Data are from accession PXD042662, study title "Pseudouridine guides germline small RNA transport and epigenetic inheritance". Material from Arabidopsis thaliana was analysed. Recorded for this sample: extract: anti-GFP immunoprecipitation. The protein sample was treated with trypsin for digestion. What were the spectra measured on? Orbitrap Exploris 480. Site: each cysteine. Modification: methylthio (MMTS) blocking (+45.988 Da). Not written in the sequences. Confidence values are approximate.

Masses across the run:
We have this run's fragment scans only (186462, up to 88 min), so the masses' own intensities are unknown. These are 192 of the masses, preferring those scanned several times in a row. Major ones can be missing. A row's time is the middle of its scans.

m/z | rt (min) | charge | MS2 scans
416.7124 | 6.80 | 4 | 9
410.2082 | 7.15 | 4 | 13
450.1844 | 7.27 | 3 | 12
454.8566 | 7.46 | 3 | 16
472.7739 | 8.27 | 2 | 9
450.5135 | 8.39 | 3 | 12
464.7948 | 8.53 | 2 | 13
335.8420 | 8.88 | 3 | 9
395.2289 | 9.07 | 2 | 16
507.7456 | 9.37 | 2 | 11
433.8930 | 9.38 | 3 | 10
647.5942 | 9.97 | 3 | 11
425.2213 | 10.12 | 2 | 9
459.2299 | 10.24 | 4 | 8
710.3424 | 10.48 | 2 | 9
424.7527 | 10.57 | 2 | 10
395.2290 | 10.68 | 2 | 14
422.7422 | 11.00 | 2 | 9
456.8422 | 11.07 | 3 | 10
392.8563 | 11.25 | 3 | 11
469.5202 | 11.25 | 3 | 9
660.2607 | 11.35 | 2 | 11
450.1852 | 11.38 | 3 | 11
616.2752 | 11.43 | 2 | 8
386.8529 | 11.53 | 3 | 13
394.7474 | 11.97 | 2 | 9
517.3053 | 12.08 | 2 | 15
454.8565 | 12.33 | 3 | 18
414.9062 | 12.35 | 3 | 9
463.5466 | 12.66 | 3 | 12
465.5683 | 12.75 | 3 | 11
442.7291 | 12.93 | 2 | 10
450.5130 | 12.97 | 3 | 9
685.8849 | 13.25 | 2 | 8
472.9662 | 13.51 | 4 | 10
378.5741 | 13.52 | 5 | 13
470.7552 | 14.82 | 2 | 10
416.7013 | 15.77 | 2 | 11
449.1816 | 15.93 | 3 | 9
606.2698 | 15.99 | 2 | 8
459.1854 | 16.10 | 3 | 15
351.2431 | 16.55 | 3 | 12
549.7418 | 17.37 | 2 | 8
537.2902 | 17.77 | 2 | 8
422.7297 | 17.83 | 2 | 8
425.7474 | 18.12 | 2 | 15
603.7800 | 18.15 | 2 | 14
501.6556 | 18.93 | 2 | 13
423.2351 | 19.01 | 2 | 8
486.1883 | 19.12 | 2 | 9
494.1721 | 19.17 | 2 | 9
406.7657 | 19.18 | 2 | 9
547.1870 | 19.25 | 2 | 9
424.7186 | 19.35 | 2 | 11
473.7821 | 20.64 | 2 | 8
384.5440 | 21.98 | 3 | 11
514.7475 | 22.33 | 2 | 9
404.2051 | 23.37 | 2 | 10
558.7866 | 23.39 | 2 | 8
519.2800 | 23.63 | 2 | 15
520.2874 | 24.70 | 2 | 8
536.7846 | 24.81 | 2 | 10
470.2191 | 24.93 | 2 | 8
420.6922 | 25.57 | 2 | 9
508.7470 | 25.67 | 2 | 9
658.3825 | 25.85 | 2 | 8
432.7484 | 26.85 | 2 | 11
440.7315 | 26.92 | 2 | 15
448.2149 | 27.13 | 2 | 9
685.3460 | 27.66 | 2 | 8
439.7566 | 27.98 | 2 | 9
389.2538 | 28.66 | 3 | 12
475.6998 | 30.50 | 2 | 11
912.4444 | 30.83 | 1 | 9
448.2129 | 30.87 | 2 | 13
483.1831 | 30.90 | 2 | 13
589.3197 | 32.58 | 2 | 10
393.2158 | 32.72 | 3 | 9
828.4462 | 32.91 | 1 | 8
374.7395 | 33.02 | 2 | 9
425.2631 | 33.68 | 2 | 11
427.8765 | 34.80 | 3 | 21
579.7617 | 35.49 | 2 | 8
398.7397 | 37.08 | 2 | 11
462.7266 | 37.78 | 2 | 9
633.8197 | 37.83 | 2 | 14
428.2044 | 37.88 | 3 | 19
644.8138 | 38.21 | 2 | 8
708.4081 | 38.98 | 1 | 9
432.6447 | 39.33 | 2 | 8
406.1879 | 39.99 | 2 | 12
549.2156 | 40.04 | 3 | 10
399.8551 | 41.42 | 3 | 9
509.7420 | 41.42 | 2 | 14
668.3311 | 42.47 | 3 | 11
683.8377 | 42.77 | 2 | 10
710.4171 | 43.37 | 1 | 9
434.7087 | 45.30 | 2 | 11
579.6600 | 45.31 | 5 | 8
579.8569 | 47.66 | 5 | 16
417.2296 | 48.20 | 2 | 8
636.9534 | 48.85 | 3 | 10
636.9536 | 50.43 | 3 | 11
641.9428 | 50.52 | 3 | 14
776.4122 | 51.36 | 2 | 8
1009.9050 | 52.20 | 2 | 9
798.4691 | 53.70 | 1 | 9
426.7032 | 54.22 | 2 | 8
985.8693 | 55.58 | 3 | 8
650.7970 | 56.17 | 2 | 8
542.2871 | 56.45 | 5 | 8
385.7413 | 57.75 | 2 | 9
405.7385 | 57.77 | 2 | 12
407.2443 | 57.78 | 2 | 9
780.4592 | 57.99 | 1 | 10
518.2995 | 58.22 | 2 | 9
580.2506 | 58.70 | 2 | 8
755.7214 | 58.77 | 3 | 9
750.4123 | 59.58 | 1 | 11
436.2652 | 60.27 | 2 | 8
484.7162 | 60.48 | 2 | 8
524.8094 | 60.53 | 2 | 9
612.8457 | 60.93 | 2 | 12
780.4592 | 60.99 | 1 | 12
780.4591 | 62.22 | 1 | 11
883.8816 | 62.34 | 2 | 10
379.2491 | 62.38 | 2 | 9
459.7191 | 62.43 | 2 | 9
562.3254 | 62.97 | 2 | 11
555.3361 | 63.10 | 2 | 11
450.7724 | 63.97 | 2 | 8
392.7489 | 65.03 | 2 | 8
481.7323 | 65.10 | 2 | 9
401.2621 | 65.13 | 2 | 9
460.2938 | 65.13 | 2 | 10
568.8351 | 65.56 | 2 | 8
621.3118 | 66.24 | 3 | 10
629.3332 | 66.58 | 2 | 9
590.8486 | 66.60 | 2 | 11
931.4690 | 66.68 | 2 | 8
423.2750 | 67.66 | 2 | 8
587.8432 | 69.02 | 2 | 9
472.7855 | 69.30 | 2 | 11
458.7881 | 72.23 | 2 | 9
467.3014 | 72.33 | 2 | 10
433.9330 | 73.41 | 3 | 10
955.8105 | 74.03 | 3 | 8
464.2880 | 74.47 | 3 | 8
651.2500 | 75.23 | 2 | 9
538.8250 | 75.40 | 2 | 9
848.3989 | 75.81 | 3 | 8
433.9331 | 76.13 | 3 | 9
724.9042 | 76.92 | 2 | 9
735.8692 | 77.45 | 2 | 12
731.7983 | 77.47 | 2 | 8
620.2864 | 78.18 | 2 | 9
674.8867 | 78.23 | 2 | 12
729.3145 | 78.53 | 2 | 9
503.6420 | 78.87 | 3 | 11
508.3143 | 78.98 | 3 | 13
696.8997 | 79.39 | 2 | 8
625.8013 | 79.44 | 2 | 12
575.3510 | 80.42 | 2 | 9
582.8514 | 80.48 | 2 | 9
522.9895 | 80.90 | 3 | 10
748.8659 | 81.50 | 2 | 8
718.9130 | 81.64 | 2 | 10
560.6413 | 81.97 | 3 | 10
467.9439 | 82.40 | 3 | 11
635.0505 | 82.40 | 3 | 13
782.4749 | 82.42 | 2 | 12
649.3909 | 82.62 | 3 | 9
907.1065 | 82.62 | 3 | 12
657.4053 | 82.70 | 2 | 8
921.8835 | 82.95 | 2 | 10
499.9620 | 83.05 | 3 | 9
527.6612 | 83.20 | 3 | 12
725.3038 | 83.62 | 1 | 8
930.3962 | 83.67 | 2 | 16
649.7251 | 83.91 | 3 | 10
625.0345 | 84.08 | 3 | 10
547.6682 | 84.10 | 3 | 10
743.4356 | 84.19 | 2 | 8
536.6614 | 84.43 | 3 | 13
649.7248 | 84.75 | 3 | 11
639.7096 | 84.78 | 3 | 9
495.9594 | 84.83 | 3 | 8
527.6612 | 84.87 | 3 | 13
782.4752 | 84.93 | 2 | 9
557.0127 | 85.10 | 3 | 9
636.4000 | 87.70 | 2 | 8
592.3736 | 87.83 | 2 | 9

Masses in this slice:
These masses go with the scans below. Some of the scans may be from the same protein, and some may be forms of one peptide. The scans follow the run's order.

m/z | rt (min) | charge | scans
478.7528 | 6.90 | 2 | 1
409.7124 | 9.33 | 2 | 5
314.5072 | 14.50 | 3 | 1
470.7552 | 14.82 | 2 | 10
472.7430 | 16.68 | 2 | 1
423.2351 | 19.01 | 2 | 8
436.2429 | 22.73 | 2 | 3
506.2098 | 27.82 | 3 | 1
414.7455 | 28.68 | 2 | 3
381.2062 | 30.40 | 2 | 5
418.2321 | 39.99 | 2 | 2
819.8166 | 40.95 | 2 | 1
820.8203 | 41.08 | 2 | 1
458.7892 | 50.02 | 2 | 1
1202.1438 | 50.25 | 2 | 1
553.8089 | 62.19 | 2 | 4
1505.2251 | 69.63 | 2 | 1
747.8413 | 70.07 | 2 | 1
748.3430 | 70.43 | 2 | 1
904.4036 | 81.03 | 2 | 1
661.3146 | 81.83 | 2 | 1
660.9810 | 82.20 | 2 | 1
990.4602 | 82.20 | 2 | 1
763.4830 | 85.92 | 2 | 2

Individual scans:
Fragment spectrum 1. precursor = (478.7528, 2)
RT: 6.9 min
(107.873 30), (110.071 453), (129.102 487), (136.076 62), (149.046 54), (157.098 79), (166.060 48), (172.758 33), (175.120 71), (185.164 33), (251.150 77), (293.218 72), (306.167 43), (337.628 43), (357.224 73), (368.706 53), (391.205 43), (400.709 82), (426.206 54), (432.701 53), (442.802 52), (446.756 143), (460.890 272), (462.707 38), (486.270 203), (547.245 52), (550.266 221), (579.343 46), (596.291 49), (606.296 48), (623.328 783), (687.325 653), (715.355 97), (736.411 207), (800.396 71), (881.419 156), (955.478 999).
Explained peaks:
175.120 → y1
550.266 → y4
687.325 → y5
400.709 → y6 2+
157.098 → b2
357.224 → y3-CH4SO
486.270 → y4-CH4SO
623.328 → y5-CH4SO
736.411 → y6-CH4SO
368.706 → y6-CH4SO 2+
129.102 → a2
446.756 → precursor-CH4SO 2+
110.071 → H immonium
ID: GVIHEM[Oxidation]VR
Certainty: 0.98
Protein: TOM1-like protein 9 (TOL9, Q8L860)

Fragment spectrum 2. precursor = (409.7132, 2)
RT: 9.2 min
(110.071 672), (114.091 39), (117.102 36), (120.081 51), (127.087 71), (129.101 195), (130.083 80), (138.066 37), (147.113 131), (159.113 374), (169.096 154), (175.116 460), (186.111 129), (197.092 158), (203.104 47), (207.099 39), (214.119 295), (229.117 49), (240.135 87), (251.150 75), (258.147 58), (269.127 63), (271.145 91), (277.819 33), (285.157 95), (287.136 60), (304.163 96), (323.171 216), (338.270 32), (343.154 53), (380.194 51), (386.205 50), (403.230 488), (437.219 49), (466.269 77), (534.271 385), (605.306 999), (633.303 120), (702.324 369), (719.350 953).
Explained peaks:
175.116 → y1
304.163 → y2
403.230 → y3
534.271 → y4
605.306 → y5
719.350 → y6
214.119 → b2
285.157 → b3
287.136 → y2-NH3
386.205 → y3-NH3
702.324 → y6-NH3
197.092 → b2-NH3
229.117 → int VE
ID: VNAMVER
Certainty: 0.99
Protein: TOM1-like protein 9 (TOL9, Q8L860)

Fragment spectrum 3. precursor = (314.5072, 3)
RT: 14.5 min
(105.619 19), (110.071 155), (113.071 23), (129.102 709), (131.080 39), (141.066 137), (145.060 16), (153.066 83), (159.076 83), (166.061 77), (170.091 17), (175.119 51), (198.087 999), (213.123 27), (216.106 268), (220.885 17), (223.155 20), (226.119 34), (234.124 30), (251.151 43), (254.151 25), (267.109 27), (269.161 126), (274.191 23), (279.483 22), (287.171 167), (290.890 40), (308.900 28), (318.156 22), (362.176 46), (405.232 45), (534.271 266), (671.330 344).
Explained peaks:
175.119 → y1
274.191 → y2
405.232 → y3
534.271 → y4
671.330 → y5
129.102 → a2
110.071 → H immonium
ID: GVIHEMVR picked at isotope +1
Certainty: 0.99
Protein: TOM1-like protein 9 (TOL9, Q8L860)

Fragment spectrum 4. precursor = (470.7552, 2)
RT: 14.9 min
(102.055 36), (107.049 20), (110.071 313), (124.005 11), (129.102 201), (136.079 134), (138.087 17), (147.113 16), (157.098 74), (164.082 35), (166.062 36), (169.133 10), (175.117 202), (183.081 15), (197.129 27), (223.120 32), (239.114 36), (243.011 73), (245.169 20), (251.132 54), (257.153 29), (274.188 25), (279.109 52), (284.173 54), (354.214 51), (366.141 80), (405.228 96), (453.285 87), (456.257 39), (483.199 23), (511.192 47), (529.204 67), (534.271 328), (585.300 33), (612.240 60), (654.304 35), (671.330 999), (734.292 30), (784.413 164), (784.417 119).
Compared with scan 1, the neutral mass is about 16.00 Da lighter. Recurring here: scan 1's b2 and y1. Shifted by that mass: that scan's y4 to 534.271, y5 to 671.330.
Explained peaks:
175.117 → y1
274.188 → y2
405.228 → y3
534.271 → y4
671.330 → y5
784.413 → y6
157.098 → b2
654.304 → y5-NH3
129.102 → a2
102.055 → E immonium
110.071 → H immonium
ID: GVIHEMVR
Certainty: 0.99
Protein: TOM1-like protein 9 (TOL9, Q8L860)

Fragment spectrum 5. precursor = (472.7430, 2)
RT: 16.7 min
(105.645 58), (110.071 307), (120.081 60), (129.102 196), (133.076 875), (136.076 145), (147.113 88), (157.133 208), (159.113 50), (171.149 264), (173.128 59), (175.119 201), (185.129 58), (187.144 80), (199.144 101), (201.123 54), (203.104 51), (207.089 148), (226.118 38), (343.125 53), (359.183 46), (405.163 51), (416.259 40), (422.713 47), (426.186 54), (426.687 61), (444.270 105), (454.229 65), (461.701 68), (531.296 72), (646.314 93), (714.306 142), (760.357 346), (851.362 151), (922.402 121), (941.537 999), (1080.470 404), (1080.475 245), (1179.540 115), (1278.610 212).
Explained peaks:
175.119 → y1
416.259 → y3
646.314 → y5
760.357 → y6
185.129 → b2
157.133 → a2
ID: ALNDDLQR
Certainty: 0.85
Not ruled out: anything else (prob. 0.15)
Protein: TOM1-like protein 9 (TOL9, Q8L860) (or a close relative)

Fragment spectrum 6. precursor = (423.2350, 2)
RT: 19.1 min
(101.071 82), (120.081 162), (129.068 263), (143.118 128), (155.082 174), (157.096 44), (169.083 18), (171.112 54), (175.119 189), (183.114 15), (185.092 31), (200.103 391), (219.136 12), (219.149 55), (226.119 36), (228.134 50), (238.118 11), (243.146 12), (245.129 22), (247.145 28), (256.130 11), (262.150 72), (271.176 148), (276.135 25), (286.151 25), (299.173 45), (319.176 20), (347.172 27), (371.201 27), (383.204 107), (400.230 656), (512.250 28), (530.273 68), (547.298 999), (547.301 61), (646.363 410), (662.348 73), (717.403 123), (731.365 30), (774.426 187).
Explained peaks:
175.119 → y1
400.230 → y3
547.298 → y4
646.363 → y5
717.403 → y6
774.426 → y7
129.068 → b2
200.103 → b3
299.173 → b4
286.151 → y2-NH3
383.204 → y3-NH3
530.273 → y4-NH3
101.071 → a2
271.176 → a4
143.118 → int AV-CO
171.112 → int AV
219.149 → int VF-CO
226.119 → int PQ
228.134 → int GAV
245.129 → int FP
247.145 → int VF
120.081 → F immonium
ID: AGAVFPQR
Certainty: 0.99
Protein: TOM1-like protein 9 (TOL9, Q8L860)

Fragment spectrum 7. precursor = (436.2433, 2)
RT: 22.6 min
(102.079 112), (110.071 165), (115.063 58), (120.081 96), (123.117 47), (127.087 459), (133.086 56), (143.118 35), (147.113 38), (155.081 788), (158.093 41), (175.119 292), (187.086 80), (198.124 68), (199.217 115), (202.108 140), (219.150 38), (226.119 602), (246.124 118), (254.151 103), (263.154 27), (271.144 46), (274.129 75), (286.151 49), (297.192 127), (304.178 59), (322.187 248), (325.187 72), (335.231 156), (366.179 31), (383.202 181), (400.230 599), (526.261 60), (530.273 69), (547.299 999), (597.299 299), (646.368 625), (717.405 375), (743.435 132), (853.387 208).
Relative to scan 6, the neutral mass is about 26.02 Da heavier. Recurring here: scan 6's y1, y3, y4, y5 and y6. Moved by the same mass: that scan's b2 to 155.081, b3 to 226.119, b4 to 325.187.
Explained peaks:
175.119 → y1
400.230 → y3
547.299 → y4
646.368 → y5
717.405 → y6
155.081 → b2
226.119 → b3
325.187 → b4
158.093 → y1-NH3
286.151 → y2-NH3
383.202 → y3-NH3
530.273 → y4-NH3
127.087 → a2
198.124 → a3
297.192 → a4
120.081 → F immonium
ID: [Delta:H(2)C(2)]-AGAVFPQR
Certainty: 0.85
Not ruled out: anything else (prob. 0.15)
Protein: TOM1-like protein 9 (TOL9, Q8L860)

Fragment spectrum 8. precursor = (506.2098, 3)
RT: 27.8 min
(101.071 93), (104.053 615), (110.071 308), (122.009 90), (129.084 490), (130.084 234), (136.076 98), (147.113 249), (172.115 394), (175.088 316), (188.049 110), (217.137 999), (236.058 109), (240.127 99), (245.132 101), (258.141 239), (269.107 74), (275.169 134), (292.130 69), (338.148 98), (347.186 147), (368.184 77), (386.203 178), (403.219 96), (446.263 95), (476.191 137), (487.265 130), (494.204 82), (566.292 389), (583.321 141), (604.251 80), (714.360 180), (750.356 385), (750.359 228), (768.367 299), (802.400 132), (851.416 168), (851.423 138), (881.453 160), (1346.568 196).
Explained peaks:
147.113 → y1
347.186 → y3
446.263 → y4
583.321 → y5
714.360 → y6
851.416 → y7
130.084 → y1-NH3
258.141 → y2-H2O
566.292 → y5-NH3
104.053 → M immonium
110.071 → H immonium
ID: NCGDMVHMHVAEK
Certainty: 0.99
Protein: TOM1-like protein 9 (TOL9, Q8L860)

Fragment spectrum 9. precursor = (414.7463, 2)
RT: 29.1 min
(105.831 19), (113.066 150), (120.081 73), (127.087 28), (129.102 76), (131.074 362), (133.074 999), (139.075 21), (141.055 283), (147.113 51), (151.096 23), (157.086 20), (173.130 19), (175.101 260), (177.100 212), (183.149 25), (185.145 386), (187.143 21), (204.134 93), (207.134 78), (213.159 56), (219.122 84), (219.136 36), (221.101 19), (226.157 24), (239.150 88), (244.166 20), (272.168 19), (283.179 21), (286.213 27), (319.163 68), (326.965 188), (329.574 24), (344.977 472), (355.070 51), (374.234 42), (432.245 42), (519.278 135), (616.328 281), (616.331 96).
Explained peaks:
147.113 → y1
204.134 → y2
319.163 → y3
432.245 → y4
519.278 → y5
616.331 → y6
213.159 → b2
129.102 → y1-H2O
ID: VLPSLN[Deamidated]GK
Certainty: 0.90
Protein: Glyceraldehyde-3-phosphate dehydrogenase GAPC2, cytosolic (GAPC2, Q9FX54)

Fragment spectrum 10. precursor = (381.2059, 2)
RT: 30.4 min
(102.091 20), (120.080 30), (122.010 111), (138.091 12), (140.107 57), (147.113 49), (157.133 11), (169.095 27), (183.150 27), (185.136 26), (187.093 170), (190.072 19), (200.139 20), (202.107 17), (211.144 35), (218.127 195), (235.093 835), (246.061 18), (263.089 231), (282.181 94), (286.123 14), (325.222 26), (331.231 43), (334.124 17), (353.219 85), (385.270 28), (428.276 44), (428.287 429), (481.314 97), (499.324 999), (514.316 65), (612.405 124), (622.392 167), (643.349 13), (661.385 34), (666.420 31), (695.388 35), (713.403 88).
Explained peaks:
147.113 → y1
331.231 → y3
428.287 → y4
499.324 → y5
612.405 → y6
263.089 → b2
334.124 → b3
200.139 → y2-H2O
122.010 → a1
235.093 → a2
183.150 → int PL-CO
211.144 → int PL
282.181 → int LAP
353.219 → int APLA
ID: CLAPLAK
Certainty: 0.98
Protein: Glyceraldehyde-3-phosphate dehydrogenase GAPC2, cytosolic (GAPC2, Q9FX54) (or a close relative)

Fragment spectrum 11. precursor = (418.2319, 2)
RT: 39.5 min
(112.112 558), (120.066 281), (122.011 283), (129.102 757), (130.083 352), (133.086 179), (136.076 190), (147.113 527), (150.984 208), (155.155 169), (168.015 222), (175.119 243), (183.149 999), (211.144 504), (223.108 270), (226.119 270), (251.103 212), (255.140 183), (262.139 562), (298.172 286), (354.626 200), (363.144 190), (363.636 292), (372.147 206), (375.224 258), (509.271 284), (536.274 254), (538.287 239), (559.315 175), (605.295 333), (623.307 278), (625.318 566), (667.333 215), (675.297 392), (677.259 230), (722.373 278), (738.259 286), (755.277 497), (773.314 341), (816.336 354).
Explained peaks:
147.113 → y1
538.287 → y4
625.318 → y5
722.373 → y6
211.144 → b2
129.102 → y1-H2O
183.149 → a2
136.076 → Y immonium
ID: LPSDLYK
Certainty: 0.90
Protein: Cytochrome P450 98A3 (CYP98A3, O22203)

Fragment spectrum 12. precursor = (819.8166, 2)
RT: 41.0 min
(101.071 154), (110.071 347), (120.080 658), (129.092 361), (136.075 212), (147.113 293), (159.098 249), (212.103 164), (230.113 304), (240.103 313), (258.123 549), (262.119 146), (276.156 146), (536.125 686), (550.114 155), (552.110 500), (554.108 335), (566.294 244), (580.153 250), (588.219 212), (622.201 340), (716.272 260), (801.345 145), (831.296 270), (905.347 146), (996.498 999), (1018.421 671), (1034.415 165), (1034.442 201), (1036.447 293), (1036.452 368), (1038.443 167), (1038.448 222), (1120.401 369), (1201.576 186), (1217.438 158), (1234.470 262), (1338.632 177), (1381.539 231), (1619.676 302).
Explained peaks:
147.113 → y1
276.156 → y2
588.219 → y4
716.272 → y5
831.296 → y6
1120.401 → y9
1234.470 → y10
1381.539 → y11
1217.438 → y10-NH3
905.347 → b8-H2O
101.071 → a1
230.113 → a2
120.080 → F immonium
136.075 → Y immonium
ID: QEFNTGMDQCYEK
Certainty: 0.99
Protein: Inactive GDSL esterase/lipase-like protein 23 (GLL23, Q8W4H8)

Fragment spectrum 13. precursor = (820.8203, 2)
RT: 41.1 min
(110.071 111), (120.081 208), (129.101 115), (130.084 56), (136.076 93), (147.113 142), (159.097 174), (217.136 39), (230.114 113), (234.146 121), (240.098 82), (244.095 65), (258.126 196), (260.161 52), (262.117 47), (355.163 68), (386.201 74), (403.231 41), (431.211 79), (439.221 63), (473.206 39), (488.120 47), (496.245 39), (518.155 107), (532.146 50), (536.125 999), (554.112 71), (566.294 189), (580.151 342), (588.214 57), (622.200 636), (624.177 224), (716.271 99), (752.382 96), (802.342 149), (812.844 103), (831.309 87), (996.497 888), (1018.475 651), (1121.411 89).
Explained peaks:
147.113 → y1
439.221 → y3
588.214 → y4
716.271 → y5
831.309 → y6
129.101 → y1-H2O
240.098 → b2-H2O
230.114 → a2
120.081 → F immonium
136.076 → Y immonium
ID: QEFNTGMDQCYEK picked at isotope +2
Certainty: 0.90
Protein: Inactive GDSL esterase/lipase-like protein 23 (GLL23, Q8W4H8)

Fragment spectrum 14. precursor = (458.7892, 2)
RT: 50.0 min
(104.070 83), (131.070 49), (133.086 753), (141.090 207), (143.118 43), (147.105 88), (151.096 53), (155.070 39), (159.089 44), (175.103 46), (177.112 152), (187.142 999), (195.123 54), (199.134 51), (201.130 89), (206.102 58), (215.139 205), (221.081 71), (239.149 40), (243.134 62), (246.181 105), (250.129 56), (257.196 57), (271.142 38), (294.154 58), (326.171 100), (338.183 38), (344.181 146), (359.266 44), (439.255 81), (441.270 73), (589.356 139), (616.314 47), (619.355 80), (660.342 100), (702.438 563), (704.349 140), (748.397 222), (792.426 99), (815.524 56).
Explained peaks:
246.181 → y2
359.266 → y3
589.356 → y5
702.438 → y6
815.524 → y7
215.139 → b2
439.255 → b4-H2O
187.142 → a2
243.134 → int LE
326.171 → int LET-H2O
344.181 → int LET
ID: TLLETIVK
Certainty: 0.85
Not ruled out: TLLETLVK (prob. 0.10)
Protein: TOM1-like protein 9 (TOL9, Q8L860) (or a close relative)

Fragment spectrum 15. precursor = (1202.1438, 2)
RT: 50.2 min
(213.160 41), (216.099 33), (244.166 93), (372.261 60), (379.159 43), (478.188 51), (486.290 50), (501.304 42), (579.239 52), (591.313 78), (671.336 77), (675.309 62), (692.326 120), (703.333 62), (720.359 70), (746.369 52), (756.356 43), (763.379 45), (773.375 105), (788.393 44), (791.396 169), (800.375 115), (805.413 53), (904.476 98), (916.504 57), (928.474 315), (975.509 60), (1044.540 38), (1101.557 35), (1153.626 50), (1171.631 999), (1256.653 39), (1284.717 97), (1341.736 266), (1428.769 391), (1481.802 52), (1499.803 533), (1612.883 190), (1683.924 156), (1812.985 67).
Explained peaks:
244.166 → y2
372.261 → y3
501.304 → y4
916.504 → y8
1171.631 → y11
1284.717 → y12
1341.736 → y13
1428.769 → y14
1499.803 → y15
1612.883 → y16
1683.924 → y17
1812.985 → y18
213.160 → b2
591.313 → b5
720.359 → b6
791.396 → b7
904.476 → b8
975.509 → b9
1153.626 → y11-H2O
1481.802 → y15-H2O
703.333 → b6-NH3
773.375 → b7-H2O
1044.540 → b10-H2O
1101.557 → b11-H2O
216.099 → int TN
379.159 → int TNY
ID: VLTNYEAIASGLPGTSSQIEKPK
Certainty: 0.99
Protein: TOM1-like protein 9 (TOL9, Q8L860)

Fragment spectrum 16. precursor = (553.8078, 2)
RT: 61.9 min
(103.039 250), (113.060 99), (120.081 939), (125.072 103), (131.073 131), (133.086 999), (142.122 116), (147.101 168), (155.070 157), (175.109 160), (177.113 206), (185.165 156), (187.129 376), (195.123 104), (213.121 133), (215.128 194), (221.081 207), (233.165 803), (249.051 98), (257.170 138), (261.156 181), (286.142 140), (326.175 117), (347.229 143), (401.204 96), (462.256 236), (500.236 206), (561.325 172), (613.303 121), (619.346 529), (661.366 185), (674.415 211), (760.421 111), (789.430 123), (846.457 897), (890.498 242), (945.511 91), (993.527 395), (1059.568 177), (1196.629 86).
Explained peaks:
347.229 → y3
462.256 → y4
561.325 → y5
674.415 → y6
789.430 → y7
846.457 → y8
993.527 → y9
233.165 → a2
286.142 → int GDL
120.081 → F immonium
ID: LFGDLVDISK
Certainty: 0.99
Protein: TOM1-like protein 9 (TOL9, Q8L860)

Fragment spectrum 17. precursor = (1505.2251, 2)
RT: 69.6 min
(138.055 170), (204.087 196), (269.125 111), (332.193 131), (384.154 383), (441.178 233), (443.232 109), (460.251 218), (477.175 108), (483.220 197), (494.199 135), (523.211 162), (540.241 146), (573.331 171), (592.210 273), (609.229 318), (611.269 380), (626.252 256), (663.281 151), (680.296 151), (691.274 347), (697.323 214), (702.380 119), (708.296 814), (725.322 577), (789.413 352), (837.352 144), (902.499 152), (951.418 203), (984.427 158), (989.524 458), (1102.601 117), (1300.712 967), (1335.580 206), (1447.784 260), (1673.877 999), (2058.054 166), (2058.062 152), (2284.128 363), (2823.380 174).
Explained peaks:
332.193 → y3
460.251 → y4
573.331 → y5
702.380 → y6
789.413 → y7
902.499 → y8
989.524 → y9
1102.601 → y10
1300.712 → y12
1447.784 → y13
1673.877 → y15
2058.054 → y19
2284.128 → y21
2823.380 → y27
626.252 → b7
725.322 → b8
951.418 → b10
1335.580 → b14
443.232 → y4-NH3
494.199 → b6-NH3
609.229 → b7-NH3
708.296 → b8-NH3
697.323 → a8
269.125 → int PGN
384.154 → int PGND
483.220 → int PGNDV
611.269 → int PEPSAE
ID: NAGPGNDVPEPSAEPEFPTLSLSEIQNAK picked at isotope +1
Certainty: 0.99
Protein: TOM1-like protein 9 (TOL9, Q8L860)

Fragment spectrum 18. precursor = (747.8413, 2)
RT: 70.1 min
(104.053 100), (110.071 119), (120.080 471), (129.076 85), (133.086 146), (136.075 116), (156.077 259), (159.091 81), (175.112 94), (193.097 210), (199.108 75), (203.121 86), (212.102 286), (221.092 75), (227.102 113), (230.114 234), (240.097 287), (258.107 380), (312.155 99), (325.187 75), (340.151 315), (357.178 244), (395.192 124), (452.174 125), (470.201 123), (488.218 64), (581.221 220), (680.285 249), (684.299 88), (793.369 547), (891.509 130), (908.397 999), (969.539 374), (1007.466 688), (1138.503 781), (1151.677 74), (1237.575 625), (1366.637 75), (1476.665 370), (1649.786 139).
Explained peaks:
452.174 → y3
581.221 → y4
680.285 → y5
793.369 → y6
908.397 → y7
1007.466 → y8
1138.503 → y9
1237.575 → y10
258.107 → b2
357.178 → b3
488.218 → b4
240.097 → b2-H2O
340.151 → b3-NH3
470.201 → b4-H2O
684.299 → b6-H2O
230.114 → a2
104.053 → M immonium
ID: QEVMVDLVEQCR
Certainty: 0.99
Protein: TOM1-like protein 9 (TOL9, Q8L860)

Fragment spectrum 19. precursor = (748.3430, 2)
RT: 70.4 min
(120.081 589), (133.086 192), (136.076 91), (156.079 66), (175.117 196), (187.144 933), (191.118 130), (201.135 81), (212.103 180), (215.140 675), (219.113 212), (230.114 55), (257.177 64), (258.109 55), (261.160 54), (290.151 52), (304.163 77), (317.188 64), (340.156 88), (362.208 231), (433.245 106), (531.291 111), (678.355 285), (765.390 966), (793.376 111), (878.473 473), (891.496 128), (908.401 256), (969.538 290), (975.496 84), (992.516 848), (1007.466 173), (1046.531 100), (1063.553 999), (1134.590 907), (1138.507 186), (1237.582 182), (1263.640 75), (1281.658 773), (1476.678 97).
Explained peaks:
175.117 → y1
793.376 → y6
908.401 → y7
1007.466 → y8
1138.507 → y9
1237.582 → y10
258.109 → b2
340.156 → b3-NH3
230.114 → a2
ID: QEVMVDLVEQCR picked at isotope +1
Certainty: 0.90
Protein: TOM1-like protein 9 (TOL9, Q8L860)

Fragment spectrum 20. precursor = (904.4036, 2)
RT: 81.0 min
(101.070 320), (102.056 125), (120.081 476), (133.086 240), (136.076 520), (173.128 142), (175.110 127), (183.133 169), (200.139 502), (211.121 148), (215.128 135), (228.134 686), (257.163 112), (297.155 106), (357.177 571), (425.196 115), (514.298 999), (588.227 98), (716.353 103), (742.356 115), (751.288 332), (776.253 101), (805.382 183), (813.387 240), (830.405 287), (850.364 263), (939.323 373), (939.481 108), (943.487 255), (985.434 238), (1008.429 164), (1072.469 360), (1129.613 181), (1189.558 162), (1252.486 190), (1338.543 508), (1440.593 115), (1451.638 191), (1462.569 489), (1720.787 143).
Explained peaks:
514.298 → y5
716.353 → y7
830.405 → y8
943.487 → y9
1189.558 → y11
1338.543 → y12
1451.638 → y13
228.134 → b2
357.177 → b3
813.387 → y8-NH3
200.139 → a2
297.155 → int PAQ
101.070 → Q immonium
102.056 → E immonium
ID: NLEICDMLNSDPAQAK
Certainty: 0.99
Protein: TOM1-like protein 9 (TOL9, Q8L860)

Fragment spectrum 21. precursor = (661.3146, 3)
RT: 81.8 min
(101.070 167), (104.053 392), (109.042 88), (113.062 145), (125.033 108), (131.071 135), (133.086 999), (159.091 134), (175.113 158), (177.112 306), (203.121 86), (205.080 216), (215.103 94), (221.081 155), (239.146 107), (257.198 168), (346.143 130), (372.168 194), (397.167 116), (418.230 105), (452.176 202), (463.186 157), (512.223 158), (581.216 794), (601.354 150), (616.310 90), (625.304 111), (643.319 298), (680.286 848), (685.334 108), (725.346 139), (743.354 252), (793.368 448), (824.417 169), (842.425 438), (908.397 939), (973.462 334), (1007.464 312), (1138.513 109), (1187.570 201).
Explained peaks:
452.176 → y3
581.216 → y4
680.286 → y5
793.368 → y6
908.397 → y7
1007.464 → y8
1138.513 → y9
743.354 → b6
842.425 → b7
973.462 → b8
1187.570 → b10
725.346 → b6-H2O
824.417 → b7-H2O
215.103 → int VD
346.143 → int MVD
101.070 → Q immonium
104.053 → M immonium
ID: EDLKQEVMVDLVEQCR picked at isotope +2
Certainty: 0.99
Protein: TOM1-like protein 9 (TOL9, Q8L860)

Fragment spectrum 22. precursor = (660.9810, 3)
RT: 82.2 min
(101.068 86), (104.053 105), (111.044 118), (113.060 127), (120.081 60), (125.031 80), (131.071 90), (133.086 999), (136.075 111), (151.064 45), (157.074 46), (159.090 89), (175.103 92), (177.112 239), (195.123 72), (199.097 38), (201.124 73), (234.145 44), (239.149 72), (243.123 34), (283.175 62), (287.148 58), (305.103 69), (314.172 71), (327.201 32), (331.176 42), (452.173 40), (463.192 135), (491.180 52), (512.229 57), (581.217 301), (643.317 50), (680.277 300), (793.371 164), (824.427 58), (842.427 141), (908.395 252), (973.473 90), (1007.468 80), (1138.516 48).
Explained peaks:
452.173 → y3
581.217 → y4
680.277 → y5
793.371 → y6
908.395 → y7
1007.468 → y8
1138.516 → y9
842.427 → b7
973.473 → b8
824.427 → b7-H2O
104.053 → M immonium
ID: EDLKQEVMVDLVEQCR picked at isotope +1
Certainty: 0.90
Protein: TOM1-like protein 9 (TOL9, Q8L860)

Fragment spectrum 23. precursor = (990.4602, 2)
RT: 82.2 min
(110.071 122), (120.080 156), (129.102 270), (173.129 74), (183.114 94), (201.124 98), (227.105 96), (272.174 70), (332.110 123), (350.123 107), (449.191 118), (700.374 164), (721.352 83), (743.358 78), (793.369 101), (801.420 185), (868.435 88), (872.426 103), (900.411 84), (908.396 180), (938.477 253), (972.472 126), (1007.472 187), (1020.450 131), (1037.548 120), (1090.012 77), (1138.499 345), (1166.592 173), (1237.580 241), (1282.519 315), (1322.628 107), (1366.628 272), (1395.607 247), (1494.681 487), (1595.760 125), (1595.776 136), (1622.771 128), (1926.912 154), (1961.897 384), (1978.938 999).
Against scan 18, the neutral mass is about 485.24 Da heavier. Recurring here: scan 18's y6, y7, y8, y9 and y10. Moved by the same mass: scan 18's b2 to 743.358 (b6 here).
Explained peaks:
793.369 → y6
908.396 → y7
1007.472 → y8
1138.499 → y9
1237.580 → y10
1366.628 → y11
1494.681 → y12
1622.771 → y13
868.435 → y14 2+
743.358 → b6
700.374 → b12 2+
ID: EDLKQEVMVDLVEQCR
Certainty: 0.90
Protein: TOM1-like protein 9 (TOL9, Q8L860)

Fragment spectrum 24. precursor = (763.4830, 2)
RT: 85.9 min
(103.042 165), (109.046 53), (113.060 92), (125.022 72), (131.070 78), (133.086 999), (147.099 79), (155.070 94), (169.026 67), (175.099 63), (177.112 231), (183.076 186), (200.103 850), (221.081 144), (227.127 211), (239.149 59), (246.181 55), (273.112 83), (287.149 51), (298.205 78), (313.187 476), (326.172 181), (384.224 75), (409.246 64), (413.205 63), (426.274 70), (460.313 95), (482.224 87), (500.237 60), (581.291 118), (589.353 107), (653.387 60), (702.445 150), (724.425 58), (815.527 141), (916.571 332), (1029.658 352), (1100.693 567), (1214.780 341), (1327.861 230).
Compared with scan 14, this peptide measures about 609.39 Da heavier. Shared peaks include that scan's y2, y5, y6 and y7.
Explained peaks:
246.181 → y2
460.313 → y4
589.353 → y5
702.445 → y6
815.527 → y7
916.571 → y8
1029.658 → y9
1100.693 → y10
200.103 → b2
313.187 → b3
426.274 → b4
183.076 → b2-NH3
409.246 → b4-NH3
ID: AQLLALTLLETIVK
Certainty: 0.99
Protein: TOM1-like protein 9 (TOL9, Q8L860)

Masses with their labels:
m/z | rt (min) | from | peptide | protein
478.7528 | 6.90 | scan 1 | GVIHEM[Oxidation]VR | TOL9
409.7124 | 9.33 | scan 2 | VNAMVER | TOL9
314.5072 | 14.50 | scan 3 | GVIHEMVR picked at isotope +1 | TOL9
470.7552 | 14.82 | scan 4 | GVIHEMVR | TOL9
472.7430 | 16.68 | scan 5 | ALNDDLQR | TOL9 (or a close relative)
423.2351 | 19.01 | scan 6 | AGAVFPQR | TOL9
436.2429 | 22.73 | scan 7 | [Delta:H(2)C(2)]-AGAVFPQR | TOL9
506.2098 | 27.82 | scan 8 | NCGDMVHMHVAEK | TOL9
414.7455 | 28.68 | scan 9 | VLPSLN[Deamidated]GK | GAPC2
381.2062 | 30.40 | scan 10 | CLAPLAK | GAPC2 (or a close relative)
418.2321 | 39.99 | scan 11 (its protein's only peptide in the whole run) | LPSDLYK | CYP98A3 (rests on one peptide)
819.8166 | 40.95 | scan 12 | QEFNTGMDQCYEK | GLL23
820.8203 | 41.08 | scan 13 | QEFNTGMDQCYEK picked at isotope +2 | GLL23
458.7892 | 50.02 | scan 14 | TLLETIVK | TOL9 (or a close relative)
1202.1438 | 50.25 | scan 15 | VLTNYEAIASGLPGTSSQIEKPK | TOL9
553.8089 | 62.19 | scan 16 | LFGDLVDISK | TOL9
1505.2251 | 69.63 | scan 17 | NAGPGNDVPEPSAEPEFPTLSLSEIQNAK picked at isotope +1 | TOL9
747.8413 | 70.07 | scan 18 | QEVMVDLVEQCR | TOL9
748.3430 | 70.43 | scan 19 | QEVMVDLVEQCR picked at isotope +1 | TOL9
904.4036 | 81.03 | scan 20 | NLEICDMLNSDPAQAK | TOL9
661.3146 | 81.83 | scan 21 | EDLKQEVMVDLVEQCR picked at isotope +2 | TOL9
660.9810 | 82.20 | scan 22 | EDLKQEVMVDLVEQCR picked at isotope +1 | TOL9
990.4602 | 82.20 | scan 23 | EDLKQEVMVDLVEQCR | TOL9
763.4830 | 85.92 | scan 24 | AQLLALTLLETIVK | TOL9

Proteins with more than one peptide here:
- Scans 1, 2, 3, 4, 5, 6, 7, 8, 14, 15, 16, 17, 18, 19, 20, 21, 22, 23 and 24: 13 peptides of TOM1-like protein 9 (TOL9, Q8L860). These scans cover residues 2-8, 22-37, 54-88, 133-140, 165-193, 212-227, 251-281 and 652-661 of its 675 residues. 2 of the peptides could also come from a close relative.
- Scans 9 and 10: 2 peptides of Glyceraldehyde-3-phosphate dehydrogenase GAPC2, cytosolic (GAPC2, Q9FX54). These scans cover residues 160-166 and 224-231 of its 338 residues. 1 of the peptides could also come from a close relative.